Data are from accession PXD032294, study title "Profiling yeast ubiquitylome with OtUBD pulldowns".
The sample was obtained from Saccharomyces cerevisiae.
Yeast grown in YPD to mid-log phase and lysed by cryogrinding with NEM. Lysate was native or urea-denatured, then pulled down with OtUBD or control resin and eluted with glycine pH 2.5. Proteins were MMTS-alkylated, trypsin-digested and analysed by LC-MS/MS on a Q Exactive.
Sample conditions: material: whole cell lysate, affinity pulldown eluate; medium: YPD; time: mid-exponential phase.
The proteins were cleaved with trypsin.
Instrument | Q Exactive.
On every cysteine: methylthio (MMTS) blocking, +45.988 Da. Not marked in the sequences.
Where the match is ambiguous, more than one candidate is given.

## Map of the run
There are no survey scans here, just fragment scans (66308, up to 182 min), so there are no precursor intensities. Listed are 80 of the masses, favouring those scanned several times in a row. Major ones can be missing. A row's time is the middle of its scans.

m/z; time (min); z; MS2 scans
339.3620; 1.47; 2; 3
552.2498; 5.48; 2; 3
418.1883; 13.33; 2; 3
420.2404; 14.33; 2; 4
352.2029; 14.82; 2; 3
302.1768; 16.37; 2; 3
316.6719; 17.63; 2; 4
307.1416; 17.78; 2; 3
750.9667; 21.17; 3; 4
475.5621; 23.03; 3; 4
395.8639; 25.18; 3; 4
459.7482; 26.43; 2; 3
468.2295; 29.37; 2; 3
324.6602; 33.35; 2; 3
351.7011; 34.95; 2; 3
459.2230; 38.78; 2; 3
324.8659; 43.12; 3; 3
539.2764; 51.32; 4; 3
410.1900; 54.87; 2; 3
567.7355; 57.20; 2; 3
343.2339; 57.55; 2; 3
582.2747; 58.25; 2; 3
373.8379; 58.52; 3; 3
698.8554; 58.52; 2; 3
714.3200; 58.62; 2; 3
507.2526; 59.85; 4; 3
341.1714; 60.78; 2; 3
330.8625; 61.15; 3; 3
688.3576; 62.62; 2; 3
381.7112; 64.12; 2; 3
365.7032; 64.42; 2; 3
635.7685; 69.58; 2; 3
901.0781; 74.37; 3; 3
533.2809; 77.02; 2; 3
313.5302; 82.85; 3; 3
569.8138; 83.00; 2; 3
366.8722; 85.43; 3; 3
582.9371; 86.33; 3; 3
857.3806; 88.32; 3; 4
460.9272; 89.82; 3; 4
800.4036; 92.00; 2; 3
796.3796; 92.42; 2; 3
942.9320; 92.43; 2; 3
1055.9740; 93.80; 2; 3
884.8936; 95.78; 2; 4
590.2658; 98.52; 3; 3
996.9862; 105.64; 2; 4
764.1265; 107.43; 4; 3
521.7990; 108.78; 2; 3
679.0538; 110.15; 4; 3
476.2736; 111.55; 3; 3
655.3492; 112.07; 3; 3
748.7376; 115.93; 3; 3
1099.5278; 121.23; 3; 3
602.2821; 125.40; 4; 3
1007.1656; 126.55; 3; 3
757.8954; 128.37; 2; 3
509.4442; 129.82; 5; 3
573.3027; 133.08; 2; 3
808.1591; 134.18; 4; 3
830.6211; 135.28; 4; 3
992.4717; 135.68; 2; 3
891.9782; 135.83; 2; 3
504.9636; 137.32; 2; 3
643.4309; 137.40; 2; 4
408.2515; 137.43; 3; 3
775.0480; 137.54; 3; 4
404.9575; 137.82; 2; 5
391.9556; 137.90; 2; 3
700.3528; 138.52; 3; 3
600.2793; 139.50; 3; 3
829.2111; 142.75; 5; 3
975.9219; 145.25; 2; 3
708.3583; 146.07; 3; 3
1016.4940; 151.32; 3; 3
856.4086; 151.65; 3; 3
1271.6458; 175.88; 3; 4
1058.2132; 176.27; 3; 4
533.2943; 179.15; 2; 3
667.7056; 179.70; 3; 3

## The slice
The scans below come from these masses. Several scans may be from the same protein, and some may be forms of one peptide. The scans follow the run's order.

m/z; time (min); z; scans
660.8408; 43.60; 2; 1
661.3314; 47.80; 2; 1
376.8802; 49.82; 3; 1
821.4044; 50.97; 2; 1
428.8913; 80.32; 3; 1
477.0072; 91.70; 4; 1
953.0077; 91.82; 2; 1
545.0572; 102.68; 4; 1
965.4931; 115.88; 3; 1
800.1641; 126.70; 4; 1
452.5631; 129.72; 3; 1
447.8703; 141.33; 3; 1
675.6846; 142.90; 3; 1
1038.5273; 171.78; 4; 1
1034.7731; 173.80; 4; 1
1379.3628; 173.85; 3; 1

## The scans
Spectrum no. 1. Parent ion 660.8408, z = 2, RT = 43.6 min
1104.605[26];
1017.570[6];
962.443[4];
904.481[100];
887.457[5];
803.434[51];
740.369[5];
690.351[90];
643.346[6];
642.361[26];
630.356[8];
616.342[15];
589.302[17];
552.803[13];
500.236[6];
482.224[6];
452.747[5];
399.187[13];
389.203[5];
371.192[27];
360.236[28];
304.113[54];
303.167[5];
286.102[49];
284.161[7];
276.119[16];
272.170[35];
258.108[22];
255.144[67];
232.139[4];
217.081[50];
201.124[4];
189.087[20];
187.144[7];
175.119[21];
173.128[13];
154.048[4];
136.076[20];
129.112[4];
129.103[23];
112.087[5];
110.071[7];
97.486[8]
Identified fragments:
| m/z | ion |
|---|---|
| 112.09 | imm R-NH3 |
| 129.11 | imm R |
| 173.13 | internal-SI-CO |
| 175.12 | y1 |
| 189.09 | a2 |
| 201.12 | internal-SI |
| 217.08 | b2 |
| 232.14 | y2 |
| 276.12 | a3 |
| 286.10 | b3-H2O |
| 304.11 | b3 |
| 360.24 | y3 |
| 399.19 | b4-H2O |
| 452.75 | y8^2 |
| 500.24 | b5-H2O |
| 552.80 | y10^2 |
| 589.30 | y5 |
| 690.35 | y6 |
| 803.43 | y7 |
| 887.46 | y8-NH3 |
| 904.48 | y8 |
| 1017.57 | y9 |
| 1104.61 | y10 |
Candidate: SESITITNDKGR
Confidence: secure, 99%
Competing matches: none in contention
Source protein: Endoplasmic reticulum chaperone BiP (KAR2, P16474)

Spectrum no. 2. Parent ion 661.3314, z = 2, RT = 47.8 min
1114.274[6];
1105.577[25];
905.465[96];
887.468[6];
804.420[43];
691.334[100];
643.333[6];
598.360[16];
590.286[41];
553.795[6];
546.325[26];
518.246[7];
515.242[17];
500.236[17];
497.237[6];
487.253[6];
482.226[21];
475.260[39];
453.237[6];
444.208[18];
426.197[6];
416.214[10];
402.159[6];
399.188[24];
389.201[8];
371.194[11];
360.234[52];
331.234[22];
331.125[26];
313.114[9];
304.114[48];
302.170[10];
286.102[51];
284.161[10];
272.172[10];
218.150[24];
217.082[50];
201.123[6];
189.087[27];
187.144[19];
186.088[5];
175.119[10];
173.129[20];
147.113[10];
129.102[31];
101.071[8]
Compared with scan 1, the neutral mass is about 0.98 Da heavier. Shared peaks include scan 1's b2, b3, y1 and y3. Moved by the same mass, divided by the ion's charge: scan 1's y5 to 590.29, y6 to 691.33, y7 to 804.42, y8 to 905.47, y8^2 to 453.24.
Identified fragments:
| m/z | ion |
|---|---|
| 173.13 | internal-SI-CO |
| 175.12 | y1 |
| 189.09 | a2 |
| 201.12 | internal-SI |
| 217.08 | b2 |
| 284.16 | internal-SIT-H2O |
| 286.10 | b3-H2O |
| 302.17 | internal-SIT |
| 304.11 | b3 |
| 360.23 | y3 |
| 399.19 | b4-H2O |
| 453.24 | y8^2 |
| 475.26 | y4 |
| 500.24 | b5-H2O |
| 518.25 | b5 |
| 590.29 | y5 |
| 691.33 | y6 |
| 804.42 | y7 |
| 905.47 | y8 |
| 1105.58 | y10 |
Candidate: SESITITN[+0.9840]DKGR
Confidence: secure, 99%
Competing matches: none in contention
Source protein: Endoplasmic reticulum chaperone BiP (KAR2, P16474)

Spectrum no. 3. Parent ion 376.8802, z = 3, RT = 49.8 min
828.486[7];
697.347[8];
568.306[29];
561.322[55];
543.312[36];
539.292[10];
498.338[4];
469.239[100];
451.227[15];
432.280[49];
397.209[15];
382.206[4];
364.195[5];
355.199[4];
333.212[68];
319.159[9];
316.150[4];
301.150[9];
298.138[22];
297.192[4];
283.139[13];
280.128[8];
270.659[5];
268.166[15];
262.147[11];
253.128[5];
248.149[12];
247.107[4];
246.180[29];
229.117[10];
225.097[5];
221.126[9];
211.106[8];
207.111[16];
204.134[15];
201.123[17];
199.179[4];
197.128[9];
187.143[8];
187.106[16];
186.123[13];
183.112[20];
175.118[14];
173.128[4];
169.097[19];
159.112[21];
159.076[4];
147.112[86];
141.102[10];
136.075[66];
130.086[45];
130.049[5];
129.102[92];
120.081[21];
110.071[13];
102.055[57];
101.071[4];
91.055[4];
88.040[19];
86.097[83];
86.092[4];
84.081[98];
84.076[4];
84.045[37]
Identified fragments:
| m/z | ion |
|---|---|
| 84.05 | imm E-H2O |
| 84.08 | imm K-NH3 |
| 88.04 | a1 |
| 102.06 | imm E |
| 129.10 | y1-H2O |
| 130.09 | y1-NH3 |
| 141.10 | internal-PA-CO |
| 147.11 | y1 |
| 159.11 | internal-VS-CO |
| 169.10 | internal-PA |
| 186.12 | internal-GK |
| 187.11 | internal-VS |
| 201.12 | internal-VE-CO |
| 211.11 | internal-VE-H2O |
| 229.12 | internal-VE |
| 246.18 | y2 |
| 268.17 | internal-PAV |
| 283.14 | b3-H2O |
| 297.19 | internal-KPA |
| 298.14 | internal-EVS-H2O |
| 301.15 | b3 |
| 316.15 | internal-EVS |
| 333.21 | y3 |
| 397.21 | internal-PAVE |
| 432.28 | y4 |
| 451.23 | b5-H2O |
| 469.24 | b5 |
| 543.31 | y5-H2O |
| 561.32 | y5 |
| 568.31 | b6 |
| 697.35 | b7 |
| 828.49 | y8 |
Candidate: DGKPAVEVSVK
Confidence: secure, 99%
Competing matches: none in contention
Source protein: Endoplasmic reticulum chaperone BiP (KAR2, P16474)

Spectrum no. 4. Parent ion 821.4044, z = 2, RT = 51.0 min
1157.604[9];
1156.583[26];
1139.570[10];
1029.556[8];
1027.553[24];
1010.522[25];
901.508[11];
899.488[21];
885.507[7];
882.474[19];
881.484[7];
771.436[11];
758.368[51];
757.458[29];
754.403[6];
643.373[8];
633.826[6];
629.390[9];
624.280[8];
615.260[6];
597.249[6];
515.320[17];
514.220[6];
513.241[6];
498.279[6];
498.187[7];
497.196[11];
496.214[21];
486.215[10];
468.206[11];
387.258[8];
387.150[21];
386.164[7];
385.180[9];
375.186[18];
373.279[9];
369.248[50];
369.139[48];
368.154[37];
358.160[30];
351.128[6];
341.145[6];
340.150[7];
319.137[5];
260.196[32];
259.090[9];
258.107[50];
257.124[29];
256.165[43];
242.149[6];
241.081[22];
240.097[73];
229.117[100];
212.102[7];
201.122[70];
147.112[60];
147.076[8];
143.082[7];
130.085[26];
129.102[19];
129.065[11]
Identified fragments: no assignments
Candidate: not identified

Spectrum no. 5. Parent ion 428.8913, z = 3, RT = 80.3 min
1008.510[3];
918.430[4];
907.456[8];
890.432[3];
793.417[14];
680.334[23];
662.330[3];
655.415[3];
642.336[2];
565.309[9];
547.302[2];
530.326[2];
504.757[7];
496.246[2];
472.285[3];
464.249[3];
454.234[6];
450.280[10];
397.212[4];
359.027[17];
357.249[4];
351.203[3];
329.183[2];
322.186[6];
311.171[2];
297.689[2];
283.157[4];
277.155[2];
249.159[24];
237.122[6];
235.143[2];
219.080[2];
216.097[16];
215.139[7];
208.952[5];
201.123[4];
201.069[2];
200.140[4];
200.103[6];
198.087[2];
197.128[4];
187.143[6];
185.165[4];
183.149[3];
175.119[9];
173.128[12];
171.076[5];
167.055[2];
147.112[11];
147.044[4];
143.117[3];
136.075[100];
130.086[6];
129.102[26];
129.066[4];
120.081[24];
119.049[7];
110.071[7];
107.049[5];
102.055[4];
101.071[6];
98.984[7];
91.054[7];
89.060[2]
Identified fragments:
| m/z | ion |
|---|---|
| 120.08 | imm F |
| 136.08 | imm Y |
| 175.12 | y1 |
| 187.14 | internal-LT-CO |
| 197.13 | internal-LT-H2O |
| 198.09 | internal-TN-H2O |
| 215.14 | internal-LT |
| 216.10 | internal-TN |
| 249.16 | a2 |
| 277.16 | b2 |
| 283.16 | y4^2 |
| 311.17 | internal-LTN-H2O |
| 322.19 | y2 |
| 329.18 | internal-LTN |
| 397.21 | y6^2 |
| 450.28 | y3 |
| 454.23 | y7^2 |
| 496.25 | y8-NH3^2 |
| 504.76 | y8^2 |
| 547.30 | y4-H2O |
| 565.31 | y4 |
| 662.33 | y5-H2O |
| 680.33 | y5 |
| 793.42 | y6 |
| 890.43 | y7-NH3 |
| 907.46 | y7 |
| 1008.51 | y8 |
Candidate: YLTNIDDKFR
Confidence: secure, 99%
Competing matches: none in contention
Source protein: Hydroxymethylglutaryl-CoA synthase (ERG13, P54839)

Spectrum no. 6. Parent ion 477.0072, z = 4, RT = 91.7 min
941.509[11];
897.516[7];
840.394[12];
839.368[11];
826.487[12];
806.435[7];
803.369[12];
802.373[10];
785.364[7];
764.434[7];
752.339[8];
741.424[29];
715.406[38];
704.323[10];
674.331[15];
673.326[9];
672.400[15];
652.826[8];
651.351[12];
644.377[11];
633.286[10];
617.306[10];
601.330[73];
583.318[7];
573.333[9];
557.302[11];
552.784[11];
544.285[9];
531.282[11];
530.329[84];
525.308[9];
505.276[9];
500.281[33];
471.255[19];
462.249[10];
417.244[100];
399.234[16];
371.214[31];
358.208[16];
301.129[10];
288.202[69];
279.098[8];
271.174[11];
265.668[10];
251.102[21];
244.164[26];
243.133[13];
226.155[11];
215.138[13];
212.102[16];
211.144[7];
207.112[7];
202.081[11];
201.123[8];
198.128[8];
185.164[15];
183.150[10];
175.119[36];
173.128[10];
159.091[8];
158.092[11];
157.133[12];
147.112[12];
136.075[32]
Identified fragments:
| m/z | ion |
|---|---|
| 136.08 | imm Y |
| 158.09 | y1-NH3 |
| 175.12 | y1 |
| 215.14 | internal-IT |
| 226.16 | internal-PK |
| 243.13 | internal-IE |
| 251.10 | internal-DY-CO |
| 265.67 | y4^2 |
| 271.17 | y2-NH3 |
| 279.10 | internal-DY |
| 288.20 | y2 |
| 399.23 | y3-H2O |
| 417.24 | y3 |
| 462.25 | b8-H2O^2 |
| 471.26 | b8^2 |
| 500.28 | b4 |
| 530.33 | y4 |
| 552.78 | b9^2 |
| 573.33 | a5 |
| 583.32 | b5-H2O |
| 601.33 | b5 |
| 617.31 | b10^2 |
| 633.29 | internal-PKDYE |
| 652.83 | b11^2 |
| 672.40 | y6 |
| 704.32 | internal-PKDYEA |
| 941.51 | b8 |
Candidate: RITETPKDYEAAIELR
Confidence: secure, 99%
Competing matches: none in contention
Source protein: Hydroxymethylglutaryl-CoA synthase (ERG13, P54839)

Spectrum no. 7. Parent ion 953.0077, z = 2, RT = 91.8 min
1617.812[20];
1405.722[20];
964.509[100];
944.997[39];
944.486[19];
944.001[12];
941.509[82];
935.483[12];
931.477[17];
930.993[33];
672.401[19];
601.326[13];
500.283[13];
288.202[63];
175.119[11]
Same neutral mass as scan 6, at another charge and at about the same time. Recurring here: scan 6's b4, b5, b8, y1, y2 and y6.
Identified fragments:
| m/z | ion |
|---|---|
| 175.12 | y1 |
| 288.20 | y2 |
| 500.28 | b4 |
| 601.33 | b5 |
| 672.40 | y6 |
| 941.51 | b8 |
| 944.00 | parent-H2O^2 |
| 944.49 | parent-NH3^2 |
| 964.51 | y8 |
| 1405.72 | y12 |
| 1617.81 | b14 |
Candidate: RITETPKDYEAAIELR
Confidence: probable, 90%
Competing matches: none in contention
Source protein: Hydroxymethylglutaryl-CoA synthase (ERG13, P54839)

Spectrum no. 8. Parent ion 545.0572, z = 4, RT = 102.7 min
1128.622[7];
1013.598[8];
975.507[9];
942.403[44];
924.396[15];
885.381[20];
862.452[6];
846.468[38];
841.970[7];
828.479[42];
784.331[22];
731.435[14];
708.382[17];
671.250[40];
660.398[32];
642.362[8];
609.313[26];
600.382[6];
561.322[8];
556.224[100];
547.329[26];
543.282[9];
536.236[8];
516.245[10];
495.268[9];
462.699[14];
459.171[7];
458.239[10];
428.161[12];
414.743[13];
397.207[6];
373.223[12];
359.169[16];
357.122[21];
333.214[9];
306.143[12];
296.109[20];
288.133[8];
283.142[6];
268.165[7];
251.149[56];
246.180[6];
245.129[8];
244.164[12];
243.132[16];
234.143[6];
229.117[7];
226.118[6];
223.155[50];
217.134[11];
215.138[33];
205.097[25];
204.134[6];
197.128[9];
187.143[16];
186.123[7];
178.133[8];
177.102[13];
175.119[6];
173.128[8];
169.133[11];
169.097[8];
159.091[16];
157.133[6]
Compared with scan 3, this peptide measures about 1048.58 Da heavier. The peaks in common include that scan's y2, y3, y5 and y8.
Identified fragments:
| m/z | ion |
|---|---|
| 223.16 | a2 |
| 246.18 | y2 |
| 251.15 | b2 |
| 268.17 | internal-PAV |
| 333.21 | y3 |
| 359.17 | internal-PFN |
| 397.21 | internal-PAVE |
| 414.74 | y8^2 |
| 458.24 | internal-PFNV |
| 495.27 | b4 |
| 561.32 | y5 |
| 609.31 | b5 |
| 660.40 | y6 |
| 708.38 | b6 |
| 731.44 | y7 |
| 828.48 | y8 |
| 841.97 | y16^2 |
| 1013.60 | y10 |
| 1128.62 | y11 |
Candidate: HLPFNVVNKDGKPAVEVSVK
Confidence: secure, 99%
Competing matches: none in contention
Source protein: Endoplasmic reticulum chaperone BiP (KAR2, P16474)

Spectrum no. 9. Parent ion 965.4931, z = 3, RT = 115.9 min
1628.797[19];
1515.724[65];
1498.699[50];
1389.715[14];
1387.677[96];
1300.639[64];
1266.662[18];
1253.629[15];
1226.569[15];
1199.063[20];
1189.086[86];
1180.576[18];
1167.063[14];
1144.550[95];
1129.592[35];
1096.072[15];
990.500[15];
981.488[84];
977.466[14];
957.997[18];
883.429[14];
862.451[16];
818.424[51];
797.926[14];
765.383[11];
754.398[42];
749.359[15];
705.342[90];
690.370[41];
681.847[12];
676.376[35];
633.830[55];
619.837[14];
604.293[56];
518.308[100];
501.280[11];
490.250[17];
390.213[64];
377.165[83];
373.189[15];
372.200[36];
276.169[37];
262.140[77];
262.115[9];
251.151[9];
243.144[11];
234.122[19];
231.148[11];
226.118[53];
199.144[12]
Identified fragments:
| m/z | ion |
|---|---|
| 226.12 | b2-NH3 |
| 243.14 | b2 |
| 251.15 | internal-HL |
| 262.14 | y2 |
| 276.17 | internal-FK |
| 372.20 | b3-H2O |
| 373.19 | b3-NH3 |
| 377.17 | y3 |
| 390.21 | b3 |
| 490.25 | y4 |
| 501.28 | b4-NH3 |
| 518.31 | b4 |
| 604.29 | y5 |
| 633.83 | b11^2 |
| 690.37 | b12^2 |
| 705.34 | y6 |
| 749.36 | y13-H2O^2 |
| 754.40 | b13^2 |
| 797.93 | b14^2 |
| 818.42 | y7 |
| 883.43 | y15^2 |
| 981.49 | y8 |
| 1129.59 | b10 |
| 1144.55 | y9 |
| 1180.58 | y21-NH3^2 |
| 1189.09 | y21^2 |
| 1266.66 | b11 |
| 1300.64 | y11 |
| 1387.68 | y12 |
| 1498.70 | y13-NH3 |
| 1515.72 | y13 |
| 1628.80 | y14 |
Candidate: KNFKPQGSIEHLQSGVYYLTNIDDK
Confidence: secure, 99%
Competing matches: none in contention
Source protein: Hydroxymethylglutaryl-CoA synthase (ERG13, P54839)

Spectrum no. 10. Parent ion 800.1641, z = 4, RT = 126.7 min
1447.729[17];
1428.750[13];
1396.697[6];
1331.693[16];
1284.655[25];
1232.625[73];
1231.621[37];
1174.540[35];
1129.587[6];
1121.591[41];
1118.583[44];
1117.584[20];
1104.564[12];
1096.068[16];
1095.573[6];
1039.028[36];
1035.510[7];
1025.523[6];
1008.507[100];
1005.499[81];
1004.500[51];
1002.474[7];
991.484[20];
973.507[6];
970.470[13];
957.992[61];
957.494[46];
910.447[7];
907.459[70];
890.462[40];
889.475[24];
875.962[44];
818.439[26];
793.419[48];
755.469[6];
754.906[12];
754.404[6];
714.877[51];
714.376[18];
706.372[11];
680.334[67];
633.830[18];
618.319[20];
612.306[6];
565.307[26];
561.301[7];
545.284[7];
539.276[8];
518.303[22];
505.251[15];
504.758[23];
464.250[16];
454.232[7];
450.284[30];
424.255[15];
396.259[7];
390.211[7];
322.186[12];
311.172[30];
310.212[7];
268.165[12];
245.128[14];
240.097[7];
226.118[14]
Against scan 9, this peptide measures about 303.17 Da heavier. The peaks in common include scan 9's b3, b4, b10, b11^2 and b13^2. Moved by the same mass: scan 9's y2 to 565.31 (y4 here), y3 to 680.33 (y5 here), y4 to 793.42 (y6 here), y5 to 907.46 (y7 here), y6 to 1008.51 (y8 here).
Identified fragments:
| m/z | ion |
|---|---|
| 226.12 | b2-NH3 |
| 322.19 | y2 |
| 390.21 | b3 |
| 450.28 | y3 |
| 454.23 | y7^2 |
| 504.76 | y8^2 |
| 518.30 | b4 |
| 561.30 | y9^2 |
| 565.31 | y4 |
| 633.83 | b11^2 |
| 680.33 | y5 |
| 754.40 | b13^2 |
| 793.42 | y6 |
| 875.96 | b16^2 |
| 907.46 | y7 |
| 957.49 | b17^2 |
| 957.99 | y16-NH3^2 |
| 991.48 | y8-NH3 |
| 1008.51 | y8 |
| 1039.03 | b18^2 |
| 1095.57 | b19^2 |
| 1096.07 | b19^2 isotope |
| 1104.56 | y9-NH3 |
| 1121.59 | y9 |
| 1129.59 | b10 |
| 1284.66 | y10 |
| 1447.73 | y11 |
Candidate: KNFKPQGSIEHLQSGVYYLTNIDDKFR
Confidence: secure, 99%
Competing matches: none in contention
Source protein: Hydroxymethylglutaryl-CoA synthase (ERG13, P54839)

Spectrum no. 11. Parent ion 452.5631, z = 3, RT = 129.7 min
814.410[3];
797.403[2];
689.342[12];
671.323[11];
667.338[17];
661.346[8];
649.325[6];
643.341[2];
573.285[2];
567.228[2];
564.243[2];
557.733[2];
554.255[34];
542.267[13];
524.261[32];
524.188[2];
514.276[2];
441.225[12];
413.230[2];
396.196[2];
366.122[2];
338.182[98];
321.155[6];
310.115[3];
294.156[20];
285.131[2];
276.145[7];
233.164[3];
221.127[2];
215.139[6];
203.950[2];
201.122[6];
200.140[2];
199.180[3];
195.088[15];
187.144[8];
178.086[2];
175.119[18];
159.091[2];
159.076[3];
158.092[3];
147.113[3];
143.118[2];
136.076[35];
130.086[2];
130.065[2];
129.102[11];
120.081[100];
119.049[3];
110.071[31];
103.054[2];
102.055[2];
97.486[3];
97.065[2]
Identified fragments:
| m/z | ion |
|---|---|
| 110.07 | imm H |
| 120.08 | imm F |
| 136.08 | imm Y |
| 158.09 | y1-NH3 |
| 175.12 | y1 |
| 187.14 | internal-LT-CO |
| 195.09 | b2 |
| 215.14 | internal-LT |
| 276.15 | b3-H2O |
| 294.16 | b3 |
| 321.16 | y2-NH3 |
| 338.18 | y2 |
| 413.23 | a4 |
| 441.23 | b4 |
| 514.28 | a5 |
| 524.26 | b5-H2O |
| 542.27 | b5 |
| 554.26 | y4 |
| 649.33 | y5-H2O |
| 661.35 | a6 |
| 667.34 | y5 |
| 671.32 | b6-H2O |
| 689.34 | b6 |
| 814.41 | y6 |
Candidate: HGVFTFLTDYR
Confidence: secure, 99%
Competing matches: none in contention
Source protein: Dolichyl-diphosphooligosaccharide--protein glycosyltransferase subunit WBP1 (WBP1, P33767)

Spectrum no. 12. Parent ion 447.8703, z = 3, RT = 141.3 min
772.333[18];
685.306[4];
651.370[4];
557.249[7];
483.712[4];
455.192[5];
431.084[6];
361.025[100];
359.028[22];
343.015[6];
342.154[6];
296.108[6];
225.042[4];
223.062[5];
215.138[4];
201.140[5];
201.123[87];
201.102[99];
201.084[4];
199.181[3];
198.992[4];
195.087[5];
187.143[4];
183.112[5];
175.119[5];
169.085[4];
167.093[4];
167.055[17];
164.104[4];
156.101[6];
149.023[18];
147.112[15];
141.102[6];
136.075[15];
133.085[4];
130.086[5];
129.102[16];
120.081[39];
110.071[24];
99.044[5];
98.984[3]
Identified fragments:
| m/z | ion |
|---|---|
| 110.07 | imm H |
| 120.08 | imm F |
| 129.10 | y1-H2O |
| 130.09 | y1-NH3 |
| 147.11 | y1 |
| 201.12 | a2 |
| 296.11 | y2 |
| 342.15 | internal-FGH |
| 483.71 | y8^2 |
| 557.25 | y9^2 |
| 685.31 | y5 |
| 772.33 | y6 |
Candidate: DIFGHSLEFCK
Confidence: secure, 99%
Competing matches: none in contention
Source protein: mRNA-binding protein PUF3 (PUF3, Q07807)

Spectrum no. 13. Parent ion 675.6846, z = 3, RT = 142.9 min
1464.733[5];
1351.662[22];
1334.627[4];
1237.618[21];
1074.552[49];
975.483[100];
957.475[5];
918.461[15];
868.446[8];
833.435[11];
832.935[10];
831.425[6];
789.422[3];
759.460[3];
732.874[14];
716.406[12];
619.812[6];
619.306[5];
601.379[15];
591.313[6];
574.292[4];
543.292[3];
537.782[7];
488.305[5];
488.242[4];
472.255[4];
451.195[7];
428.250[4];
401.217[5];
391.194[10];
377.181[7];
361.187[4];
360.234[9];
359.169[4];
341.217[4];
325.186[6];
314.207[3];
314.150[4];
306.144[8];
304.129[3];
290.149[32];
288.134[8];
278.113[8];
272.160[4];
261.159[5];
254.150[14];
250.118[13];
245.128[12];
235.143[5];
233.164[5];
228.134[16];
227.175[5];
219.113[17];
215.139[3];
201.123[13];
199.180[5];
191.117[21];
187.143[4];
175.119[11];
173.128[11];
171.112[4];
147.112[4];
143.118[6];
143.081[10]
Identified fragments:
| m/z | ion |
|---|---|
| 143.08 | b2 |
| 173.13 | internal-SL-CO |
| 175.12 | y1 |
| 191.12 | internal-AF-CO |
| 199.18 | internal-LL-CO |
| 201.12 | internal-SL |
| 219.11 | internal-AF |
| 227.18 | internal-LL |
| 228.13 | internal-LN |
| 250.12 | internal-NY-CO |
| 254.15 | internal-ASL-H2O |
| 272.16 | internal-ASL |
| 278.11 | internal-NY |
| 288.13 | internal-FAS-H2O |
| 290.15 | b3 |
| 306.14 | internal-FAS |
| 314.21 | internal-SLL |
| 341.22 | internal-LLN |
| 360.23 | y3 |
| 361.19 | b4 |
| 377.18 | internal-NYV |
| 391.19 | internal-LNY |
| 428.25 | internal-SLLN |
| 488.24 | y9^2 |
| 537.78 | y10^2 |
| 543.29 | b6-H2O |
| 601.38 | y5 |
| 619.31 | y11^2 |
| 619.81 | y11^2 isotope |
| 716.41 | y6 |
| 732.87 | y13^2 |
| 789.42 | y14^2 |
| 831.43 | y7 |
| 832.94 | y15^2 |
| 833.44 | y15^2 isotope |
| 868.45 | y16^2 |
| 918.46 | y8 |
| 957.48 | y9-H2O |
| 975.48 | y9 |
| 1074.55 | y10 |
| 1237.62 | y11 |
| 1334.63 | y12-NH3 |
| 1351.66 | y12 |
| 1464.73 | y13 |
Candidate: AAFASLLNYVGSDDLQGKR
Confidence: secure, 99%
Competing matches: none in contention
Source protein: Hydroxymethylglutaryl-CoA synthase (ERG13, P54839)

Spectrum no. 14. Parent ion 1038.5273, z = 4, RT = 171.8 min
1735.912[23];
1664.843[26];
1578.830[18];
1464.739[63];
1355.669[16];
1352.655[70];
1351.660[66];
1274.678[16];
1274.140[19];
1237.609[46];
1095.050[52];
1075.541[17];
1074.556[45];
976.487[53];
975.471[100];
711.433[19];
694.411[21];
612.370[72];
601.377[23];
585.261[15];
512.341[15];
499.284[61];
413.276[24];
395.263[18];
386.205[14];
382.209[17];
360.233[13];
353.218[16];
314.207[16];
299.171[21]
Relative to scan 13, the neutral mass is about 2126.05 Da heavier. Shared peaks include that scan's y3, y5, y9, y10, y11, y12 and y13.
Identified fragments:
| m/z | ion |
|---|---|
| 299.17 | b3 |
| 314.21 | internal-SLI |
| 360.23 | y3 |
| 386.21 | b4 |
| 413.28 | internal-SLIV |
| 499.28 | b5 |
| 585.26 | internal-PTNTGN |
| 601.38 | y5 |
| 612.37 | b6 |
| 694.41 | b7-NH3 |
| 711.43 | b7 |
| 975.47 | y9 |
| 1074.56 | y10 |
| 1237.61 | y11 |
| 1351.66 | y12 |
| 1352.66 | y12 isotope |
| 1464.74 | y13 |
| 1664.84 | y15 |
| 1735.91 | y16 |
Candidate: VAQSLIVPTNTGNM[+15.9949]YTASVYAAFASLLNYVGSDDLQGKR
Confidence: probable, 90%
Competing matches: none in contention
Source protein: Hydroxymethylglutaryl-CoA synthase (ERG13, P54839)

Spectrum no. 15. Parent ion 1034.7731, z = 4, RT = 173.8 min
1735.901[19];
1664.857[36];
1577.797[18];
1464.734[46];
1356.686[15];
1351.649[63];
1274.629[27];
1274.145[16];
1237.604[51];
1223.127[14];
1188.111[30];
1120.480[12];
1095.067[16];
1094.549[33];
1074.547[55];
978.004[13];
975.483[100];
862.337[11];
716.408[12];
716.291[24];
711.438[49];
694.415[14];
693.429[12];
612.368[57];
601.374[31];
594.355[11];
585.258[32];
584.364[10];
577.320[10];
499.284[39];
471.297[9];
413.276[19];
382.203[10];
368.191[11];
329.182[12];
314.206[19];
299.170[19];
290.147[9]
Identified fragments:
| m/z | ion |
|---|---|
| 290.15 | internal-AAF |
| 299.17 | b3 |
| 314.21 | internal-SLI |
| 329.18 | internal-QSL |
| 368.19 | b4-H2O |
| 413.28 | internal-SLIV |
| 499.28 | b5 |
| 585.26 | internal-PTNTGN |
| 594.36 | b6-H2O |
| 601.37 | y5 |
| 612.37 | b6 |
| 693.43 | b7-H2O |
| 694.42 | b7-NH3 |
| 711.44 | b7 |
| 716.41 | y6 |
| 975.48 | y9 |
| 1074.55 | y10 |
| 1094.55 | y20^2 |
| 1223.13 | y23^2 |
| 1237.60 | y11 |
| 1351.65 | y12 |
| 1464.73 | y13 |
| 1577.80 | y14 |
| 1664.86 | y15 |
| 1735.90 | y16 |
Candidate: VAQSLIVPTNTGNMYTASVYAAFASLLNYVGSDDLQGKR via the M+1 peak
Confidence: outside chance, 35%
Competing matches: VAQSLIVPTNTGN[+0.9840]MYTASVYAAFASLLNYVGSDDLQGKR [outside chance, 25%]; VAQSLIVPTN[+0.9840]TGNMYTASVYAAFASLLNYVGSDDLQGKR [outside chance, 25%]
Source protein: Hydroxymethylglutaryl-CoA synthase (ERG13, P54839)

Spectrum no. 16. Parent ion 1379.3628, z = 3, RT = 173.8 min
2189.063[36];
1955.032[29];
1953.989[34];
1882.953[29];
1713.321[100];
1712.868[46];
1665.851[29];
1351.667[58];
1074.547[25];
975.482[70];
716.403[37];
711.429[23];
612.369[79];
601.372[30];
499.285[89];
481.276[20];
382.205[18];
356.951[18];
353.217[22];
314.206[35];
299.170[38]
Identified fragments:
| m/z | ion |
|---|---|
| 299.17 | b3 |
| 314.21 | internal-SLI |
| 481.28 | b5-H2O |
| 499.29 | b5 |
| 601.37 | y5 |
| 612.37 | b6 |
| 711.43 | b7 |
| 716.40 | y6 |
| 975.48 | y9 |
| 1074.55 | y10 |
| 1351.67 | y12 |
| 1713.32 | y32^2 |
| 1882.95 | y17 |
| 1953.99 | y18 |
Candidate: VAQSLIVPTN[+0.9840]TGNMYTASVYAAFASLLNYVGSDDLQGKR
Confidence: uncertain, 40%
Competing matches: VAQSLIVPTNTGN[+0.9840]MYTASVYAAFASLLNYVGSDDLQGKR [uncertain, 40%]; VAQSLIVPTNTGNMYTASVYAAFASLLNYVGSDDLQGKR via the M+1 peak [outside chance, 10%]
Source protein: Hydroxymethylglutaryl-CoA synthase (ERG13, P54839)

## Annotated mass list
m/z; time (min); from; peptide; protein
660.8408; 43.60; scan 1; SESITITNDKGR; KAR2
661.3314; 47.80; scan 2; SESITITN[+0.9840]DKGR; KAR2
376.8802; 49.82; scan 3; DGKPAVEVSVK; KAR2
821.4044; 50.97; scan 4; unknown; -
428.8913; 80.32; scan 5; YLTNIDDKFR; ERG13
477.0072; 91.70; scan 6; RITETPKDYEAAIELR; ERG13
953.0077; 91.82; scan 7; RITETPKDYEAAIELR; ERG13
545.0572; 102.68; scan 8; HLPFNVVNKDGKPAVEVSVK; KAR2
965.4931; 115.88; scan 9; KNFKPQGSIEHLQSGVYYLTNIDDK; ERG13
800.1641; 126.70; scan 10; KNFKPQGSIEHLQSGVYYLTNIDDKFR; ERG13
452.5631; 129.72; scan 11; HGVFTFLTDYR; WBP1
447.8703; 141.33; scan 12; DIFGHSLEFCK; PUF3
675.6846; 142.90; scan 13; AAFASLLNYVGSDDLQGKR; ERG13
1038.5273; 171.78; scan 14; VAQSLIVPTNTGNM[+15.9949]YTASVYAAFASLLNYVGSDDLQGKR; ERG13
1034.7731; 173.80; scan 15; VAQSLIVPTNTGNMYTASVYAAFASLLNYVGSDDLQGKR via the M+1 peak (uncertain); ERG13
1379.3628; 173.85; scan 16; VAQSLIVPTN[+0.9840]TGNMYTASVYAAFASLLNYVGSDDLQGKR (uncertain); ERG13

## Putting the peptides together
- Scans 1, 2, 3 and 8: 3 peptides of Endoplasmic reticulum chaperone BiP (KAR2, P16474). These scans cover residues 135-154 and 541-552 of its 682 residues.
- Scans 5, 6, 7, 9, 10, 13, 14, 15 and 16: 6 peptides of Hydroxymethylglutaryl-CoA synthase (ERG13, P54839). These scans cover residues 359-397, 436-451 and 458-484 of its 491 residues.